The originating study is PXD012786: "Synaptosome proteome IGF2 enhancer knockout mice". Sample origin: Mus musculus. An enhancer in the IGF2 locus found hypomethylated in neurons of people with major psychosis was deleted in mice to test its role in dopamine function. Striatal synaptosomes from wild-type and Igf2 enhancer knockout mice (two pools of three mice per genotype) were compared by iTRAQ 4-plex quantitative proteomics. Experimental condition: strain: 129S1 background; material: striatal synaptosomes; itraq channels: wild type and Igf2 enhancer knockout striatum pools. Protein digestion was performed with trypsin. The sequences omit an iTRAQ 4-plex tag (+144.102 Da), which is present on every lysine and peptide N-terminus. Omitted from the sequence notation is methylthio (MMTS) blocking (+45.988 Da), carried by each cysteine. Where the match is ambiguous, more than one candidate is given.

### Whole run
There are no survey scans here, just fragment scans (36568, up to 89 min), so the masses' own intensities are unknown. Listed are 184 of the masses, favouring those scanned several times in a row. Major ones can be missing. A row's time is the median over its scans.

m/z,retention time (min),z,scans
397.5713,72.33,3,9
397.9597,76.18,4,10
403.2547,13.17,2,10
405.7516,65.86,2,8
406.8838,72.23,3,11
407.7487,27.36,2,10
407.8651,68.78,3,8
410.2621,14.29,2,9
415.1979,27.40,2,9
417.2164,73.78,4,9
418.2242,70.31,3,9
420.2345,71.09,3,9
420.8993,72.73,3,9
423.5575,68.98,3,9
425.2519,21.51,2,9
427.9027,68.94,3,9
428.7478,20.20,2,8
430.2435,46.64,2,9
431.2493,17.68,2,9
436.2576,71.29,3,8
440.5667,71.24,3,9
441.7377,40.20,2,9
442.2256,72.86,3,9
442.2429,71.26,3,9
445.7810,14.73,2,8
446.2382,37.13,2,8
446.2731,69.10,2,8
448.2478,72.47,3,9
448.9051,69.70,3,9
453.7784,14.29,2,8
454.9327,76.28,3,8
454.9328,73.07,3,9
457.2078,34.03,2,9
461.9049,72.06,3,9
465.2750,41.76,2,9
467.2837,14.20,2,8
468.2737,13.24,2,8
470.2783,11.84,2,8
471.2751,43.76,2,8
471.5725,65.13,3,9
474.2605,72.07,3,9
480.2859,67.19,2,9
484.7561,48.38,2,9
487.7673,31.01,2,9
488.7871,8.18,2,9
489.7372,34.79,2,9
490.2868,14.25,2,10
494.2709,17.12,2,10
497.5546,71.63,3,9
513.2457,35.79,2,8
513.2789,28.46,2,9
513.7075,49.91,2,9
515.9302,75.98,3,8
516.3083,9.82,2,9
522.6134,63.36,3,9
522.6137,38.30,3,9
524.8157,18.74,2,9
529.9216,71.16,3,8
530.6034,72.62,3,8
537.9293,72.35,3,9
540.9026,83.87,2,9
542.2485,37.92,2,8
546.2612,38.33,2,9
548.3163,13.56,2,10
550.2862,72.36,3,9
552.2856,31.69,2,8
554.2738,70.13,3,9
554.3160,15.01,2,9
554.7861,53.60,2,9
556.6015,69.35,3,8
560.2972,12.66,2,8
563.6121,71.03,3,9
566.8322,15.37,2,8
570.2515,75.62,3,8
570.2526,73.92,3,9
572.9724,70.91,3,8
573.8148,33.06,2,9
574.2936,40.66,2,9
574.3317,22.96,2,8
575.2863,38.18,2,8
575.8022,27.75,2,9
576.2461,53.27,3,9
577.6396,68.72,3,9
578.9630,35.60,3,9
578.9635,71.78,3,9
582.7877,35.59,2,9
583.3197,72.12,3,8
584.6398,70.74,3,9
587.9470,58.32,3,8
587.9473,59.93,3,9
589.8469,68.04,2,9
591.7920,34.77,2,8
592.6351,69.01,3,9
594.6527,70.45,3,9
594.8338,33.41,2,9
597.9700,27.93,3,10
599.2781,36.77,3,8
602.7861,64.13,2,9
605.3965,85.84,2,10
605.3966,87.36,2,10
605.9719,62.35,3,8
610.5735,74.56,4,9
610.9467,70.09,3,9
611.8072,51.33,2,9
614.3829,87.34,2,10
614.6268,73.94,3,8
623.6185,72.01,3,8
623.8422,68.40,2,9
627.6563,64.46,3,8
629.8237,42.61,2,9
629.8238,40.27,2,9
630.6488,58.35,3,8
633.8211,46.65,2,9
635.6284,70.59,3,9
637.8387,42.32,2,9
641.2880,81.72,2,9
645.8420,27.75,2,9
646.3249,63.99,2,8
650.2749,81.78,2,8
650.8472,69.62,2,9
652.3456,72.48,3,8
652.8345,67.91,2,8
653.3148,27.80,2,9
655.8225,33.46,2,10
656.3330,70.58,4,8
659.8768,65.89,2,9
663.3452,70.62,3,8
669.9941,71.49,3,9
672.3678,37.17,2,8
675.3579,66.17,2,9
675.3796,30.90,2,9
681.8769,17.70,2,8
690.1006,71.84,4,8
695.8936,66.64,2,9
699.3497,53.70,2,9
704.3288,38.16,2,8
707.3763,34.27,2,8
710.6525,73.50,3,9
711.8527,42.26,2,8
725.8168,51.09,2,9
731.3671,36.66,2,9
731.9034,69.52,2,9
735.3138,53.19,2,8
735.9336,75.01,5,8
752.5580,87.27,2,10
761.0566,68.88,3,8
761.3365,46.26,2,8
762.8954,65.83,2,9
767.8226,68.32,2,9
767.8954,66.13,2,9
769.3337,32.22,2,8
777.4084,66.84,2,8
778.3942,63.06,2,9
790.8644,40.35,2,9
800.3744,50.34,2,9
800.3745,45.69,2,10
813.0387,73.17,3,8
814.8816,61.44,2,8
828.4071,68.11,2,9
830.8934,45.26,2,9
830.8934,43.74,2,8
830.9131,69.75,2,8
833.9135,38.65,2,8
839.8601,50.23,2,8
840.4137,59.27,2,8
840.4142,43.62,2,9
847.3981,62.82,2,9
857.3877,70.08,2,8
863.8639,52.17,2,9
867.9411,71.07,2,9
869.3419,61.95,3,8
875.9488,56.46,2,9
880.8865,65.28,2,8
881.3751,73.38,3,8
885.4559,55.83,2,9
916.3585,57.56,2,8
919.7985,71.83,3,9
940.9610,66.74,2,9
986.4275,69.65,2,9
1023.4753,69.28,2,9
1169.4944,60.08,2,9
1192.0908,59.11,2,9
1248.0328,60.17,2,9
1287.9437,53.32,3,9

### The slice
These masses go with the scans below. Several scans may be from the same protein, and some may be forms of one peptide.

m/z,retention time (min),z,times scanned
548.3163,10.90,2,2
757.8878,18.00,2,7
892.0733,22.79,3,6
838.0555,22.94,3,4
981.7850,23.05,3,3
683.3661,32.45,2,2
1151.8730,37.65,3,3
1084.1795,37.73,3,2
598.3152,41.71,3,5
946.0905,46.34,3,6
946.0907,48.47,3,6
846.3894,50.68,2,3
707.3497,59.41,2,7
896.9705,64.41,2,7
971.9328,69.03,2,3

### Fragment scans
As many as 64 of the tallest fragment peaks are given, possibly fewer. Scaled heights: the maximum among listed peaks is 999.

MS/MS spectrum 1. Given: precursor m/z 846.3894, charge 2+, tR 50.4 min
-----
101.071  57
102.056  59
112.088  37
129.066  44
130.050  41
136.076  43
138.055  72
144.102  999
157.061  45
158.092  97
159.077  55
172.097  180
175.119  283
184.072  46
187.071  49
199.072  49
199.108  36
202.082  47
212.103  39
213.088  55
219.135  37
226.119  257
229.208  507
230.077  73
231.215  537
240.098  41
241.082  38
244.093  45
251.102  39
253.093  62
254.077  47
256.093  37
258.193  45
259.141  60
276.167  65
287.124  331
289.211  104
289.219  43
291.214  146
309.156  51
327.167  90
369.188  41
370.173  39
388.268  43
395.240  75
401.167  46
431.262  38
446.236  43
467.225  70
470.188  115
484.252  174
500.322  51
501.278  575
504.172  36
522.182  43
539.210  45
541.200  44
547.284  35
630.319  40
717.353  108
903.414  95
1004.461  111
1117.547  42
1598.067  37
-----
Assignments: no assignments
Putative peptide: unassigned

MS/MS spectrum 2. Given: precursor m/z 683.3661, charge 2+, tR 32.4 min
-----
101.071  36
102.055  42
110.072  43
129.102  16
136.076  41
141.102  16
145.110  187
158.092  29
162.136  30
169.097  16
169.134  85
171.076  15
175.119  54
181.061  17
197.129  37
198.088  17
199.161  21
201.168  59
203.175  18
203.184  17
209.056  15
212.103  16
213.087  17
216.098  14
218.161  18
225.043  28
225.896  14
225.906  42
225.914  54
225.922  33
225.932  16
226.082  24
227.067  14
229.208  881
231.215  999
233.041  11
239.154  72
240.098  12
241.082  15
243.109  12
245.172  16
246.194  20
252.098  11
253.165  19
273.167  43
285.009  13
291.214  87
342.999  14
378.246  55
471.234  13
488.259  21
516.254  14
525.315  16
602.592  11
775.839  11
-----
Assignments:
291.214,y1 +K
378.246,y2 +S
525.315,y3 +F
273.167,b1 +Q
516.254,b3 +NE
245.172,a1
488.259,a3
101.071,immonium Q
102.055,immonium E
145.110,tag ion
Putative peptide: QNEEPVFSK 90%

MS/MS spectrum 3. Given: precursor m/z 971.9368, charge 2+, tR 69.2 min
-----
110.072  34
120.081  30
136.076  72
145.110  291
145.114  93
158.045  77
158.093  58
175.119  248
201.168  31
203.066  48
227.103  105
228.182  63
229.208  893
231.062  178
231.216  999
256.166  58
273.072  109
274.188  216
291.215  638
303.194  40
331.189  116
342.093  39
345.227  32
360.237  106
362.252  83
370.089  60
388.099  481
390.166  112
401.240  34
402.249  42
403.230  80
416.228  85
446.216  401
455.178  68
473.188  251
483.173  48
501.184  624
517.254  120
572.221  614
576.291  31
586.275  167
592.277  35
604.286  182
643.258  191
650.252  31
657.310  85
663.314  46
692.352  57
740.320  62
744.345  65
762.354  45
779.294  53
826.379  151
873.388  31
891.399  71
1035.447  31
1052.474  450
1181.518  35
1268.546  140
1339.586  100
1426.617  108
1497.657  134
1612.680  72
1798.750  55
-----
Assignments:
175.119,y1 +R
274.188,y2 +V
403.230,y3 +E
663.314,y5 +ME
826.379,y6 +Y
1052.474,y8 +PE
1181.518,y9 +E
1268.546,y10 +S
1339.586,y11 +A
1426.617,y12 +S
1497.657,y13 +A
1612.680,y14 +D
331.189,b1 +W
446.216,b2 +D
517.254,b3 +A
604.286,b4 +S
762.354,b6 +AS
891.399,b7 +E
158.093,y1-NH3
1035.447,y8-NH3
740.320,y13-H2O^2+
586.275,b4-H2O
657.310,b5-H2O
744.345,b6-H2O
873.388,b7-H2O
303.194,a1
576.291,a4
390.166,internal-PEY
650.252,internal-PEYME
779.294,internal-PEYMEE
136.076,immonium Y
145.110,tag ion
Putative peptide: WDASASEPEYMEEVR 99%

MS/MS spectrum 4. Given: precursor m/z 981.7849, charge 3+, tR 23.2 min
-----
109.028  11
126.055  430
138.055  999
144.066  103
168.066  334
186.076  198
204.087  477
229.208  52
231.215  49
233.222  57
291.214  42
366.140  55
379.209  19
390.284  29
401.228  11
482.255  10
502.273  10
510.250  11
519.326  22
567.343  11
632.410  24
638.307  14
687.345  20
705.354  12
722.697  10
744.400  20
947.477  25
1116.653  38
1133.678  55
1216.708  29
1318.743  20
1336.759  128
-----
Assignments:
291.214,y1 +K
390.284,y2 +V
519.326,y3 +E
632.410,y4 +I
401.228,b3 +ANA
502.273,b4 +T
744.400,b6 +IE
138.055,ox HexNAc fragment
144.066,ox HexNAc fragment
168.066,ox HexNAc-2H2O
186.076,ox HexNAc-H2O
204.087,ox HexNAc
366.140,ox HexHexNAc
567.343,Y0^2+
1133.678,Y0
1336.759,Y1
Putative peptide: ANATIEVK carrying about 1810 Da of N-glycan of unsettled composition 90%

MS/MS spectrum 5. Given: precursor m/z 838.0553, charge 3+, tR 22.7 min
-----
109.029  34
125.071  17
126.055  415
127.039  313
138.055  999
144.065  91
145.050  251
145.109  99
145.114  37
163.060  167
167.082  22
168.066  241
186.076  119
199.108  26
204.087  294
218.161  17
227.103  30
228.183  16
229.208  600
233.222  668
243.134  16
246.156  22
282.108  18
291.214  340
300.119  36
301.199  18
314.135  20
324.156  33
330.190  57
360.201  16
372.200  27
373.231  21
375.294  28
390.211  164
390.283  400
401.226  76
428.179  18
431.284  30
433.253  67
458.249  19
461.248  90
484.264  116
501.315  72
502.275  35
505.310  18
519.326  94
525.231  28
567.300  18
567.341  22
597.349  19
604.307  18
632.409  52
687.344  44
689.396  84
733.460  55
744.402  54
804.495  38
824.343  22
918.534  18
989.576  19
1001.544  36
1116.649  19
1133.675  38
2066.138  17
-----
Assignments: no assignments
Putative peptide: unidentified

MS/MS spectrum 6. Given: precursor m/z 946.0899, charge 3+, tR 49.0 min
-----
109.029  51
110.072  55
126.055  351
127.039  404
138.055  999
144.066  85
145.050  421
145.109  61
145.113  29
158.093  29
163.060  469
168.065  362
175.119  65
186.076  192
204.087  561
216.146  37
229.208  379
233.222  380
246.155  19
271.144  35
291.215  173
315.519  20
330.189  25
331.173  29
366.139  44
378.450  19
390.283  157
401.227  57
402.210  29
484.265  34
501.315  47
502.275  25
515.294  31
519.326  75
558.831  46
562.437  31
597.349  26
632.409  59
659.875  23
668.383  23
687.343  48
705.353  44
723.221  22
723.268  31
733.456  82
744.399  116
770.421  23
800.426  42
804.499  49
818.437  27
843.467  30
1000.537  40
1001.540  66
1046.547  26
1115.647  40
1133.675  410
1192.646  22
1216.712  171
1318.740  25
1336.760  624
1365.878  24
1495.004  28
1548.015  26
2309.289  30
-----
Assignments:
291.215,y1 +K
390.283,y2 +V
519.326,y3 +E
632.409,y4 +I
733.456,y5 +T
804.499,y6 +A
216.146,b1 +A
330.189,b2 +N
401.227,b3 +A
502.275,b4 +T
744.399,b6 +IE
843.467,b7 +V
501.315,y3-H2O
484.265,b4-H2O
597.349,b5-H2O
138.055,ox HexNAc fragment
144.066,ox HexNAc fragment
168.065,ox HexNAc-2H2O
186.076,ox HexNAc-H2O
204.087,ox HexNAc
366.139,ox HexHexNAc
770.421,Y2^2+
1133.675,Y0
1336.760,Y1
145.109,tag ion
Putative peptide: AN(+1702.58)ATIEVK 90%

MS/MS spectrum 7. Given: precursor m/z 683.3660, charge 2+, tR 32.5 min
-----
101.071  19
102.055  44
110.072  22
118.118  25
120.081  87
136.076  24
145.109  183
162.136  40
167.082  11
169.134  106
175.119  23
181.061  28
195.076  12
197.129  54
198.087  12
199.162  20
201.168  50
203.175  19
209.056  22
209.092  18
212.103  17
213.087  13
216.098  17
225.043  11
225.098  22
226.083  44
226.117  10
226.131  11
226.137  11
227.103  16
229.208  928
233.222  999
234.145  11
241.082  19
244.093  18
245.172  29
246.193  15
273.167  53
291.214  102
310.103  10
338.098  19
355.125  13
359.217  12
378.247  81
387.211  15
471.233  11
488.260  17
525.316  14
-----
Same precursor as scan 2 and at about the same time. Shared peaks include scan 2's b1, y1, y2 and y3.
Assignments:
291.214,y1 +K
378.247,y2 +S
525.316,y3 +F
273.167,b1 +Q
387.211,b2 +N
245.172,a1
359.217,a2
488.260,a3
101.071,immonium Q
102.055,immonium E
120.081,immonium F
145.109,tag ion
Putative peptide: QNEEPVFSK 90%

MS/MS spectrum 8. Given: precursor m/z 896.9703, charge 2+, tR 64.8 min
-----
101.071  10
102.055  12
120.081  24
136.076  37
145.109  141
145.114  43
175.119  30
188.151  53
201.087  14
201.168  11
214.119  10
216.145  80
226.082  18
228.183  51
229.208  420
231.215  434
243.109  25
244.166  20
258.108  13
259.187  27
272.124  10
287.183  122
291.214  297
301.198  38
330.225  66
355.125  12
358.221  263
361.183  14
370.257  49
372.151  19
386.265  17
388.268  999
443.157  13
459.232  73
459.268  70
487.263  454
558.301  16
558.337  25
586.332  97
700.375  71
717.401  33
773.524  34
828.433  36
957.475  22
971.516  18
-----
Assignments:
291.214,y1 +K
388.268,y2 +P
216.145,b1 +A
287.183,b2 +A
358.221,b3 +A
487.263,b4 +E
586.332,b5 +V
700.375,b6 +N
828.433,b7 +Q
957.475,b8 +E
370.257,y2-H2O
188.151,a1
259.187,a2
330.225,a3
459.268,a4
558.337,a5
201.087,internal-AE
214.119,internal-VN
243.109,internal-NQ
258.108,internal-QE
272.124,internal-AAE
372.151,internal-NQE
101.071,immonium Q
102.055,immonium E
136.076,immonium Y
145.109,tag ion
Putative peptide: AAAEVNQEYGLDPK 99%

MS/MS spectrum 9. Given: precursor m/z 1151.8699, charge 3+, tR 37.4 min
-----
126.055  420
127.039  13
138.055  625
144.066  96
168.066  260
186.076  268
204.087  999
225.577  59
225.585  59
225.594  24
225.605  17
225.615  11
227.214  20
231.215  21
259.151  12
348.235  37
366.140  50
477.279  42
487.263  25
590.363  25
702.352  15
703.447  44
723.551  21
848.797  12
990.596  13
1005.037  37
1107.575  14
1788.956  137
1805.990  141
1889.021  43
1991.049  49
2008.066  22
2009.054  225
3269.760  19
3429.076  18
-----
Assignments:
348.235,y2 +GK
477.279,y3 +E
590.363,y4 +I
703.447,y5 +L
990.596,y8 +STV
259.151,b1 +N
487.263,b3 +VE
702.352,b5 +TN
138.055,ox HexNAc fragment
144.066,ox HexNAc fragment
168.066,ox HexNAc-2H2O
186.076,ox HexNAc-H2O
204.087,ox HexNAc
366.140,ox HexHexNAc
1005.037,Y1^2+
1805.990,Y0
2009.054,Y1
Putative peptide: NVETNNSTVLIEGK, glycosylated (about 1648 Da of glycan, composition uncertain) 90%

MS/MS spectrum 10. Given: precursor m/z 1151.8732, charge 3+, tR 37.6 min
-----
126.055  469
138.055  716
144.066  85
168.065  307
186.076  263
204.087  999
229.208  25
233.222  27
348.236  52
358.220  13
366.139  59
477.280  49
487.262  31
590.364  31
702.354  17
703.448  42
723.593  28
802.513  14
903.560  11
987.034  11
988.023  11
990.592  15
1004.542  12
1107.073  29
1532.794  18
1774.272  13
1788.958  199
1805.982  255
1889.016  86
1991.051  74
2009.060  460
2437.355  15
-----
Assignments:
348.236,y2 +GK
477.280,y3 +E
590.364,y4 +I
703.448,y5 +L
802.513,y6 +V
903.560,y7 +T
990.592,y8 +S
358.220,b2 +NV
487.262,b3 +E
702.354,b5 +TN
138.055,ox HexNAc fragment
144.066,ox HexNAc fragment
168.065,ox HexNAc-2H2O
186.076,ox HexNAc-H2O
204.087,ox HexNAc
366.139,ox HexHexNAc
1805.982,Y0
2009.060,Y1
Putative peptide: NVETNNSTVLIEGK carrying about 1648 Da of N-glycan of unsettled composition 90%

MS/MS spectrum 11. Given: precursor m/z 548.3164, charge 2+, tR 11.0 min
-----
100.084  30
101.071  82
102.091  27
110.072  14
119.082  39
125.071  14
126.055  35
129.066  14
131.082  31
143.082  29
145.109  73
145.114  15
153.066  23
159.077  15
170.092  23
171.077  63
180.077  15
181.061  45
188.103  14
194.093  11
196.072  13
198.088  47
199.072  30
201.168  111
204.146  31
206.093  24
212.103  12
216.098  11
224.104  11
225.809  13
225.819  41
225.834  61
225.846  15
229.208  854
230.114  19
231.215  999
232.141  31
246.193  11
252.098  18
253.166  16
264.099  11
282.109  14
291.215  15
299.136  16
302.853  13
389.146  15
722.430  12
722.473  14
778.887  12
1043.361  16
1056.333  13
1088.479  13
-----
Assignments: no assignments
Putative peptide: unidentified

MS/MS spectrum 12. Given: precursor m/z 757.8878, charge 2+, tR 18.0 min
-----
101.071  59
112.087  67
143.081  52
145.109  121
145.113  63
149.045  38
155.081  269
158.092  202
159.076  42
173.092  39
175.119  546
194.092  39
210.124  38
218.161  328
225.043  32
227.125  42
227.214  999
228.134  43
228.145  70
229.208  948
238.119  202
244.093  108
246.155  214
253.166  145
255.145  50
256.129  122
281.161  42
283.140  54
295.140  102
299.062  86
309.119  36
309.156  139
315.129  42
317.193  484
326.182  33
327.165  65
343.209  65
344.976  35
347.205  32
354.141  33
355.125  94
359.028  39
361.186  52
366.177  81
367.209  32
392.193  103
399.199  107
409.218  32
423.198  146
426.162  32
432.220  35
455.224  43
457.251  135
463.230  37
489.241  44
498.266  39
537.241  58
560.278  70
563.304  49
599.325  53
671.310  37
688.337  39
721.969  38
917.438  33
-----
Assignments:
175.119,y1 +R
317.193,y3 +AA
432.220,y4 +D
489.241,y5 +G
560.278,y6 +A
688.337,y7 +Q
917.438,y10 +GTA
246.155,b1 +T
347.205,b2 +T
158.092,y1-NH3
228.145,y2-H2O
671.310,y7-NH3
218.161,a1
238.119,internal-TPG-H2O
244.093,internal-AGD
256.129,internal-TPG
309.156,internal-PGPG
315.129,internal-AGDA
327.165,internal-PGTA
455.224,internal-PGTAQ
101.071,immonium Q
112.087,immonium R-NH3
145.109,tag ion
Putative peptide: TTPGPGTAQAGDAAR 99%

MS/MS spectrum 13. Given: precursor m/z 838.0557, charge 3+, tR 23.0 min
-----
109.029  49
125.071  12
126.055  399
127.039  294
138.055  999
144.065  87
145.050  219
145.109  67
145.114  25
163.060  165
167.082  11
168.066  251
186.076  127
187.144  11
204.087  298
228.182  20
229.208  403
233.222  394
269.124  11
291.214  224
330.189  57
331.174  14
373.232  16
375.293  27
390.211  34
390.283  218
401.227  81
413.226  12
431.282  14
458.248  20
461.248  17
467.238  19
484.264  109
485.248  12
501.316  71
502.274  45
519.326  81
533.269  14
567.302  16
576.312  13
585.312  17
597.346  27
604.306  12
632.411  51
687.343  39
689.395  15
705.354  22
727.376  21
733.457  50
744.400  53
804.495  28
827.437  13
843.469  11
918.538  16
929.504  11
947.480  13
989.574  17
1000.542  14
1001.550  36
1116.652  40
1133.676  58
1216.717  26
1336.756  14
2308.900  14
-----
Assignments:
291.214,y1 +K
390.283,y2 +V
519.326,y3 +E
632.411,y4 +I
733.457,y5 +T
804.495,y6 +A
918.538,y7 +N
330.189,b2 +AN
401.227,b3 +A
502.274,b4 +T
744.400,b6 +IE
843.469,b7 +V
501.316,y3-H2O
484.264,b4-H2O
485.248,b4-NH3
597.346,b5-H2O
727.376,b6-NH3
373.232,a3
138.055,ox HexNAc fragment
144.065,ox HexNAc fragment
168.066,ox HexNAc-2H2O
186.076,ox HexNAc-H2O
204.087,ox HexNAc
1133.676,Y0
1336.756,Y1
145.109,tag ion
Putative peptide: AN(+1378.48)ATIEVK 90%

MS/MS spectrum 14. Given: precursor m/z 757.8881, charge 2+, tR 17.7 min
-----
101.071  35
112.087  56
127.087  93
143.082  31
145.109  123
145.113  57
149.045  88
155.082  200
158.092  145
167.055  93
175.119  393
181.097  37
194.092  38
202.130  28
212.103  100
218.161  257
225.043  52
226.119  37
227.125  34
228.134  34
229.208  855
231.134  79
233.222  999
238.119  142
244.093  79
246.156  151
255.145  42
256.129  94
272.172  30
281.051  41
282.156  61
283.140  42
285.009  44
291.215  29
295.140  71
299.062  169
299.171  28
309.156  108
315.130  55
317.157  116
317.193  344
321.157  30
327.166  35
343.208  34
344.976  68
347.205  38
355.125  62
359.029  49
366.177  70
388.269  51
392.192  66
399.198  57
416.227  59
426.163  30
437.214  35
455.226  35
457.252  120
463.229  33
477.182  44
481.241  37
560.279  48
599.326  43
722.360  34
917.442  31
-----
The same precursor as scan 12 and at about the same time. Recurring here: that scan's b1, b2, y1, y3, y6 and y10.
Assignments:
175.119,y1 +R
317.193,y3 +AA
560.279,y6 +AGD
917.442,y10
246.156,b1 +T
347.205,b2 +T
158.092,y1-NH3
218.161,a1
212.103,internal-GPG
238.119,internal-TPG-H2O
244.093,internal-AGD
256.129,internal-TPG
309.156,internal-PGPG
315.130,internal-AGDA
327.166,internal-PGTA
455.226,internal-PGTAQ
481.241,internal-PGPGTA
101.071,immonium Q
112.087,immonium R-NH3
145.109,tag ion
Putative peptide: TTPGPGTAQAGDAAR 90%

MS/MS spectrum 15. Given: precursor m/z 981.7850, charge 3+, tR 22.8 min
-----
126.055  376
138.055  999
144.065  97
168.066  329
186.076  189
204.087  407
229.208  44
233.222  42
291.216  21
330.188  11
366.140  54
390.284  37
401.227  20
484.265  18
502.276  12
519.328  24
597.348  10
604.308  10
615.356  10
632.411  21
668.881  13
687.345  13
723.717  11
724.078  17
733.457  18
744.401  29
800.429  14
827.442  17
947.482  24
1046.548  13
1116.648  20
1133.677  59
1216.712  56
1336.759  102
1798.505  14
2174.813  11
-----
Assignments:
291.216,y1 +K
390.284,y2 +V
519.328,y3 +E
632.411,y4 +I
733.457,y5 +T
330.188,b2 +AN
401.227,b3 +A
502.276,b4 +T
615.356,b5 +I
744.401,b6 +E
484.265,b4-H2O
597.348,b5-H2O
138.055,ox HexNAc fragment
144.065,ox HexNAc fragment
168.066,ox HexNAc-2H2O
186.076,ox HexNAc-H2O
204.087,ox HexNAc
366.140,ox HexHexNAc
668.881,Y1^2+
1133.677,Y0
1336.759,Y1
Putative peptide: ANATIEVK plus an N-glycan near 1810 Da; its composition is open 90%

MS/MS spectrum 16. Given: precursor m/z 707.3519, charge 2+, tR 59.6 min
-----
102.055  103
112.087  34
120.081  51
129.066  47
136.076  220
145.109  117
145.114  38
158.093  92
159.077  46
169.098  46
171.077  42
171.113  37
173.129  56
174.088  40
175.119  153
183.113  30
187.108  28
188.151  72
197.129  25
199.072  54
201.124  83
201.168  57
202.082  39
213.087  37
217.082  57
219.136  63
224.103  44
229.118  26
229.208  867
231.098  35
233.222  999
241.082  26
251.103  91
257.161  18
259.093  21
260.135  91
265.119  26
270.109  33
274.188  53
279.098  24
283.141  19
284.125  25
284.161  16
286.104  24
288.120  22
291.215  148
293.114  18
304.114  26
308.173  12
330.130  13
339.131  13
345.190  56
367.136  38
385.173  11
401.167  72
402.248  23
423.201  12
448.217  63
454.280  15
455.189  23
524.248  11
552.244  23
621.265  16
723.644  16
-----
Assignments:
175.119,y1 +R
274.188,y2 +V
260.135,b1 +D
423.201,b2 +Y
552.244,b3 +E
158.093,y1-NH3
257.161,y2-NH3
621.265,b4-H2O
524.248,a3
102.055,immonium E
112.087,immonium R-NH3
136.076,immonium Y
145.109,tag ion
Putative peptide: DYESASLTEVR 90%

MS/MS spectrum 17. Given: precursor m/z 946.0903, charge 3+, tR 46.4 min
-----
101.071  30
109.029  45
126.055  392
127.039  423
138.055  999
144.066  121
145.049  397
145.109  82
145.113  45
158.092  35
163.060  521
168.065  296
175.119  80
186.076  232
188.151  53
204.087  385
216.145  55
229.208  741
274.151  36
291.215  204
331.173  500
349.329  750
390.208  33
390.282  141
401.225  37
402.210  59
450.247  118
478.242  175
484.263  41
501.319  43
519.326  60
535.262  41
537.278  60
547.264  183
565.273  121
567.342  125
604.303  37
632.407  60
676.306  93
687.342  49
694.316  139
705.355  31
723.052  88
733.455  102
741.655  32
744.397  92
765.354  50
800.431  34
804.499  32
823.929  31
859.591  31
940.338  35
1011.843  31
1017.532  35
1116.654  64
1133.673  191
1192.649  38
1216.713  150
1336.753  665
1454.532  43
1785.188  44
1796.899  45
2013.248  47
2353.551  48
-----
Assignments:
291.215,y1 +K
390.282,y2 +V
519.326,y3 +E
632.407,y4 +I
733.455,y5 +T
804.499,y6 +A
216.145,b1 +A
401.225,b3 +NA
744.397,b6 +TIE
501.319,y3-H2O
484.263,b4-H2O
188.151,a1
138.055,ox HexNAc fragment
144.066,ox HexNAc fragment
168.065,ox HexNAc-2H2O
186.076,ox HexNAc-H2O
204.087,ox HexNAc
567.342,Y0^2+
1133.673,Y0
1336.753,Y1
145.109,tag ion
Putative peptide: AN(+1702.58)ATIEVK 90%

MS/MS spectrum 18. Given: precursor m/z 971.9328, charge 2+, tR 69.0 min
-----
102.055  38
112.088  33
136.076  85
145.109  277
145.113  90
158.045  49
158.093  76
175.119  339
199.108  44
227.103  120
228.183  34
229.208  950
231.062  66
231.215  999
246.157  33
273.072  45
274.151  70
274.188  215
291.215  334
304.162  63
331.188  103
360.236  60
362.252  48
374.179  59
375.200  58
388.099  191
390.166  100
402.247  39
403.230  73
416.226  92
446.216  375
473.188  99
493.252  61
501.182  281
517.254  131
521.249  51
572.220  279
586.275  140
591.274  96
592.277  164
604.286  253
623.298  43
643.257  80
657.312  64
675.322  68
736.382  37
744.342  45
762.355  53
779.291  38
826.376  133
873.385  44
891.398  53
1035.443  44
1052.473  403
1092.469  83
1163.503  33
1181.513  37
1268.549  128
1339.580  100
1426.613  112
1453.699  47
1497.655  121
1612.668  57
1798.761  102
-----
The same precursor as scan 3 and at about the same time. Shared peaks include scan 3's y6, y8, y9, y10, y11, y12, y13 and y14.
Assignments:
175.119,y1 +R
274.188,y2 +V
403.230,y3 +E
826.376,y6 +YME
1052.473,y8 +PE
1181.513,y9 +E
1268.549,y10 +S
1339.580,y11 +A
1426.613,y12 +S
1497.655,y13 +A
1612.668,y14 +D
331.188,b1 +W
446.216,b2 +D
517.254,b3 +A
604.286,b4 +S
675.322,b5 +A
762.355,b6 +S
891.398,b7 +E
158.093,y1-NH3
1035.443,y8-NH3
1163.503,y9-H2O
586.275,b4-H2O
657.312,b5-H2O
744.342,b6-H2O
873.385,b7-H2O
390.166,internal-PEY
779.291,internal-PEYMEE
102.055,immonium E
112.088,immonium R-NH3
136.076,immonium Y
145.109,tag ion
Putative peptide: WDASASEPEYMEEVR 99%

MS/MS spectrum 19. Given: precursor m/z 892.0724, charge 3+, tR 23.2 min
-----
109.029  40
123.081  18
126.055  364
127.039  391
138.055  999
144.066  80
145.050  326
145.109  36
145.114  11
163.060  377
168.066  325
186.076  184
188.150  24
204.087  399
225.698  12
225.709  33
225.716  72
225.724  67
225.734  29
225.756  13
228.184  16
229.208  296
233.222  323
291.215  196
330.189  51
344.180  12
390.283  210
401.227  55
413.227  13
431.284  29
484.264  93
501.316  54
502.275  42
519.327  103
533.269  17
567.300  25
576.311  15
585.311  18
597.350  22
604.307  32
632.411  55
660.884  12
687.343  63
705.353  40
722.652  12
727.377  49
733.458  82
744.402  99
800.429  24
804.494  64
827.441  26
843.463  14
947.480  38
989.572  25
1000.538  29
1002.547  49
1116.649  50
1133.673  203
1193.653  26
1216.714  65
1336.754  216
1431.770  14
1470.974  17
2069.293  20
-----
Assignments:
291.215,y1 +K
390.283,y2 +V
519.327,y3 +E
632.411,y4 +I
733.458,y5 +T
804.494,y6 +A
330.189,b2 +AN
401.227,b3 +A
502.275,b4 +T
744.402,b6 +IE
843.463,b7 +V
501.316,y3-H2O
484.264,b4-H2O
597.350,b5-H2O
727.377,b6-NH3
188.150,a1
138.055,ox HexNAc fragment
144.066,ox HexNAc fragment
168.066,ox HexNAc-2H2O
186.076,ox HexNAc-H2O
204.087,ox HexNAc
1133.673,Y0
1336.754,Y1
344.180,internal-TIE
145.109,tag ion
Putative peptide: AN(+1540.53)ATIEVK 90%

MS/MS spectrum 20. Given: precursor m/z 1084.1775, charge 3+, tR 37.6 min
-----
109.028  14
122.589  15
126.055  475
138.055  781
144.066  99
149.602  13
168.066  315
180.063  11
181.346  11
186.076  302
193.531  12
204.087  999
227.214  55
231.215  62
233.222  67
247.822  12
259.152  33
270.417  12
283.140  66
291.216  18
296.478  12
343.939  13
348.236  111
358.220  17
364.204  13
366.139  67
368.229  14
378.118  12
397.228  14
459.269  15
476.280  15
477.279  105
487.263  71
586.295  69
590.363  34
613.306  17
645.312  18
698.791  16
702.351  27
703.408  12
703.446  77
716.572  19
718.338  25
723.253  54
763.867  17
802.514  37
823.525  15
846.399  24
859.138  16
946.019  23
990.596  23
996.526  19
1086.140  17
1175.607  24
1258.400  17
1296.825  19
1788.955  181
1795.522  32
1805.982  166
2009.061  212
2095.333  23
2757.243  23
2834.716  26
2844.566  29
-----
Assignments:
291.216,y1 +K
348.236,y2 +G
477.279,y3 +E
590.363,y4 +I
703.446,y5 +L
802.514,y6 +V
990.596,y8 +ST
259.152,b1 +N
358.220,b2 +V
487.263,b3 +E
702.351,b5 +TN
459.269,a3
138.055,ox HexNAc fragment
144.066,ox HexNAc fragment
168.066,ox HexNAc-2H2O
186.076,ox HexNAc-H2O
204.087,ox HexNAc
366.139,ox HexHexNAc
1805.982,Y0
2009.061,Y1
Putative peptide: NVETNNSTVLIEGK carrying about 1445 Da of N-glycan of unsettled composition 90%

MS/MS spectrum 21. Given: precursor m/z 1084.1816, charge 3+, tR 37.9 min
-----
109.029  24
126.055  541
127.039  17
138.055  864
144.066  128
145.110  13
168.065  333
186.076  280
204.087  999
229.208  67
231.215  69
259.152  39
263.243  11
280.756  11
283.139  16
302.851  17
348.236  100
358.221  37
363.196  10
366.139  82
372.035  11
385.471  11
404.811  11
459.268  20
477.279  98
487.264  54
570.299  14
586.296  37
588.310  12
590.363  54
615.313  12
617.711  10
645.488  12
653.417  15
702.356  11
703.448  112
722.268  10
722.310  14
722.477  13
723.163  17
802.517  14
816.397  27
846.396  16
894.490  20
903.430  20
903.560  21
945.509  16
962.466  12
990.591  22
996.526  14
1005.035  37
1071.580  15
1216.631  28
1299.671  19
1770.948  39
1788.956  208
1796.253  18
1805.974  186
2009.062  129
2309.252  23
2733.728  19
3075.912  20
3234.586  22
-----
Assignments:
348.236,y2 +GK
477.279,y3 +E
590.363,y4 +I
703.448,y5 +L
802.517,y6 +V
903.560,y7 +T
990.591,y8 +S
259.152,b1 +N
358.221,b2 +V
487.264,b3 +E
588.310,b4 +T
702.356,b5 +N
816.397,b6 +N
903.430,b7 +S
1216.631,b10 +TVL
570.299,b4-H2O
459.268,a3
138.055,ox HexNAc fragment
144.066,ox HexNAc fragment
168.065,ox HexNAc-2H2O
186.076,ox HexNAc-H2O
204.087,ox HexNAc
366.139,ox HexHexNAc
1005.035,Y1^2+
1805.974,Y0
2009.062,Y1
145.110,tag ion
Putative peptide: NVETNNSTVLIEGK with an N-glycan of about 1445 Da, composition not settled 90%

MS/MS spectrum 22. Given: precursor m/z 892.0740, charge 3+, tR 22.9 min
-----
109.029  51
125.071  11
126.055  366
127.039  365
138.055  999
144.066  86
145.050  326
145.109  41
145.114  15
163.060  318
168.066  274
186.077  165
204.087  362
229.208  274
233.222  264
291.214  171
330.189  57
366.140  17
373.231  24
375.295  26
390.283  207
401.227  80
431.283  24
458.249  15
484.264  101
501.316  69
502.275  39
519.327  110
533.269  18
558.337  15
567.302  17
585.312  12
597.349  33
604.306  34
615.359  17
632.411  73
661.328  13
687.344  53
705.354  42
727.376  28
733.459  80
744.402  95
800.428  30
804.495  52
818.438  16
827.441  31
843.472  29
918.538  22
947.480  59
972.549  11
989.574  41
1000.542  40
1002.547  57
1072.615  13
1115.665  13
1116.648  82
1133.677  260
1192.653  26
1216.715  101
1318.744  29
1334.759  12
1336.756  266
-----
Assignments:
291.214,y1 +K
390.283,y2 +V
519.327,y3 +E
632.411,y4 +I
733.459,y5 +T
804.495,y6 +A
918.538,y7 +N
330.189,b2 +AN
401.227,b3 +A
502.275,b4 +T
615.359,b5 +I
744.402,b6 +E
843.472,b7 +V
501.316,y3-H2O
484.264,b4-H2O
597.349,b5-H2O
727.376,b6-NH3
373.231,a3
138.055,ox HexNAc fragment
144.066,ox HexNAc fragment
168.066,ox HexNAc-2H2O
186.077,ox HexNAc-H2O
204.087,ox HexNAc
366.140,ox HexHexNAc
1133.677,Y0
1336.756,Y1
145.109,tag ion
Putative peptide: AN(+1540.53)ATIEVK 90%

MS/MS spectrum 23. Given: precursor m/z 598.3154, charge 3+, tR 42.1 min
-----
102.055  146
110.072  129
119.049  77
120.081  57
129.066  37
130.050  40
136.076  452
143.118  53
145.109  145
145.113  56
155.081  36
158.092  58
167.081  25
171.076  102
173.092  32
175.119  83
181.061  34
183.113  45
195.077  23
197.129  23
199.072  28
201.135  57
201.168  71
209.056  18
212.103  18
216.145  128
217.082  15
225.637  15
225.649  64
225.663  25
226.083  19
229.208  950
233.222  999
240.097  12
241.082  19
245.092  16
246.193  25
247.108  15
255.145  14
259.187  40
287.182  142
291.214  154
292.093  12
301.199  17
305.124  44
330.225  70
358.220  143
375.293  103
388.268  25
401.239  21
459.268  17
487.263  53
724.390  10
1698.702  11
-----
Same neutral mass as scan 8, in a different charge state, but 23 min earlier. The peaks in common include scan 8's b1, b2, b3, b4, y1 and y2.
Assignments:
291.214,y1 +K
388.268,y2 +P
216.145,b1 +A
287.182,b2 +A
358.220,b3 +A
487.263,b4 +E
259.187,a2
330.225,a3
459.268,a4
102.055,immonium E
136.076,immonium Y
145.109,tag ion
Putative peptide: AAAEVNQEYGLDPK 90%

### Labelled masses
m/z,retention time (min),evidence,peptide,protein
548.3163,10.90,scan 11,no label,-
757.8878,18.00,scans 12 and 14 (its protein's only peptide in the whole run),TTPGPGTAQAGDAAR,Syngr3 (rests on one peptide)
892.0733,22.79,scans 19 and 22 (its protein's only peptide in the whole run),AN(+1540.53)ATIEVK,Nptn (rests on one peptide)
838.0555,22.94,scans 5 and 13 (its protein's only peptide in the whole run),AN(+1378.48)ATIEVK,Nptn (rests on one peptide)
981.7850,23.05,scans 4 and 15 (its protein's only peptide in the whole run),"ANATIEVK, glycosylated (about 1810 Da of glycan, composition uncertain)",Nptn (rests on one peptide)
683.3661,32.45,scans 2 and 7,QNEEPVFSK,Dpp6
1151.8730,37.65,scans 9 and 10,"NVETNNSTVLIEGK with an N-glycan of about 1648 Da, composition not settled",Dpp6
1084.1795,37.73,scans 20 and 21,NVETNNSTVLIEGK plus an N-glycan near 1445 Da; its composition is open,Dpp6
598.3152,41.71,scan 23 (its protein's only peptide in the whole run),AAAEVNQEYGLDPK,Fh (rests on one peptide)
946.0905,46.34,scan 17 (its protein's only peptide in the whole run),AN(+1702.58)ATIEVK,Nptn (rests on one peptide)
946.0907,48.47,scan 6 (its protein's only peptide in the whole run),AN(+1702.58)ATIEVK,Nptn (rests on one peptide)
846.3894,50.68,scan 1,no label,-
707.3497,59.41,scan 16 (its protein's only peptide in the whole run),DYESASLTEVR,Actn2 (rests on one peptide)
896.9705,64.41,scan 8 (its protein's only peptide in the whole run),AAAEVNQEYGLDPK,Fh (rests on one peptide)
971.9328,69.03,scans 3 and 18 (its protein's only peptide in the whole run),WDASASEPEYMEEVR,Mfn2 (rests on one peptide)

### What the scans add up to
- Scans 2, 7, 9, 10, 20 and 21: 2 peptides of A-type potassium channel modulatory protein DPP6 (Dpp6, Q9Z218). These scans cover residues 108-121 and 372-380 of its 804 residues.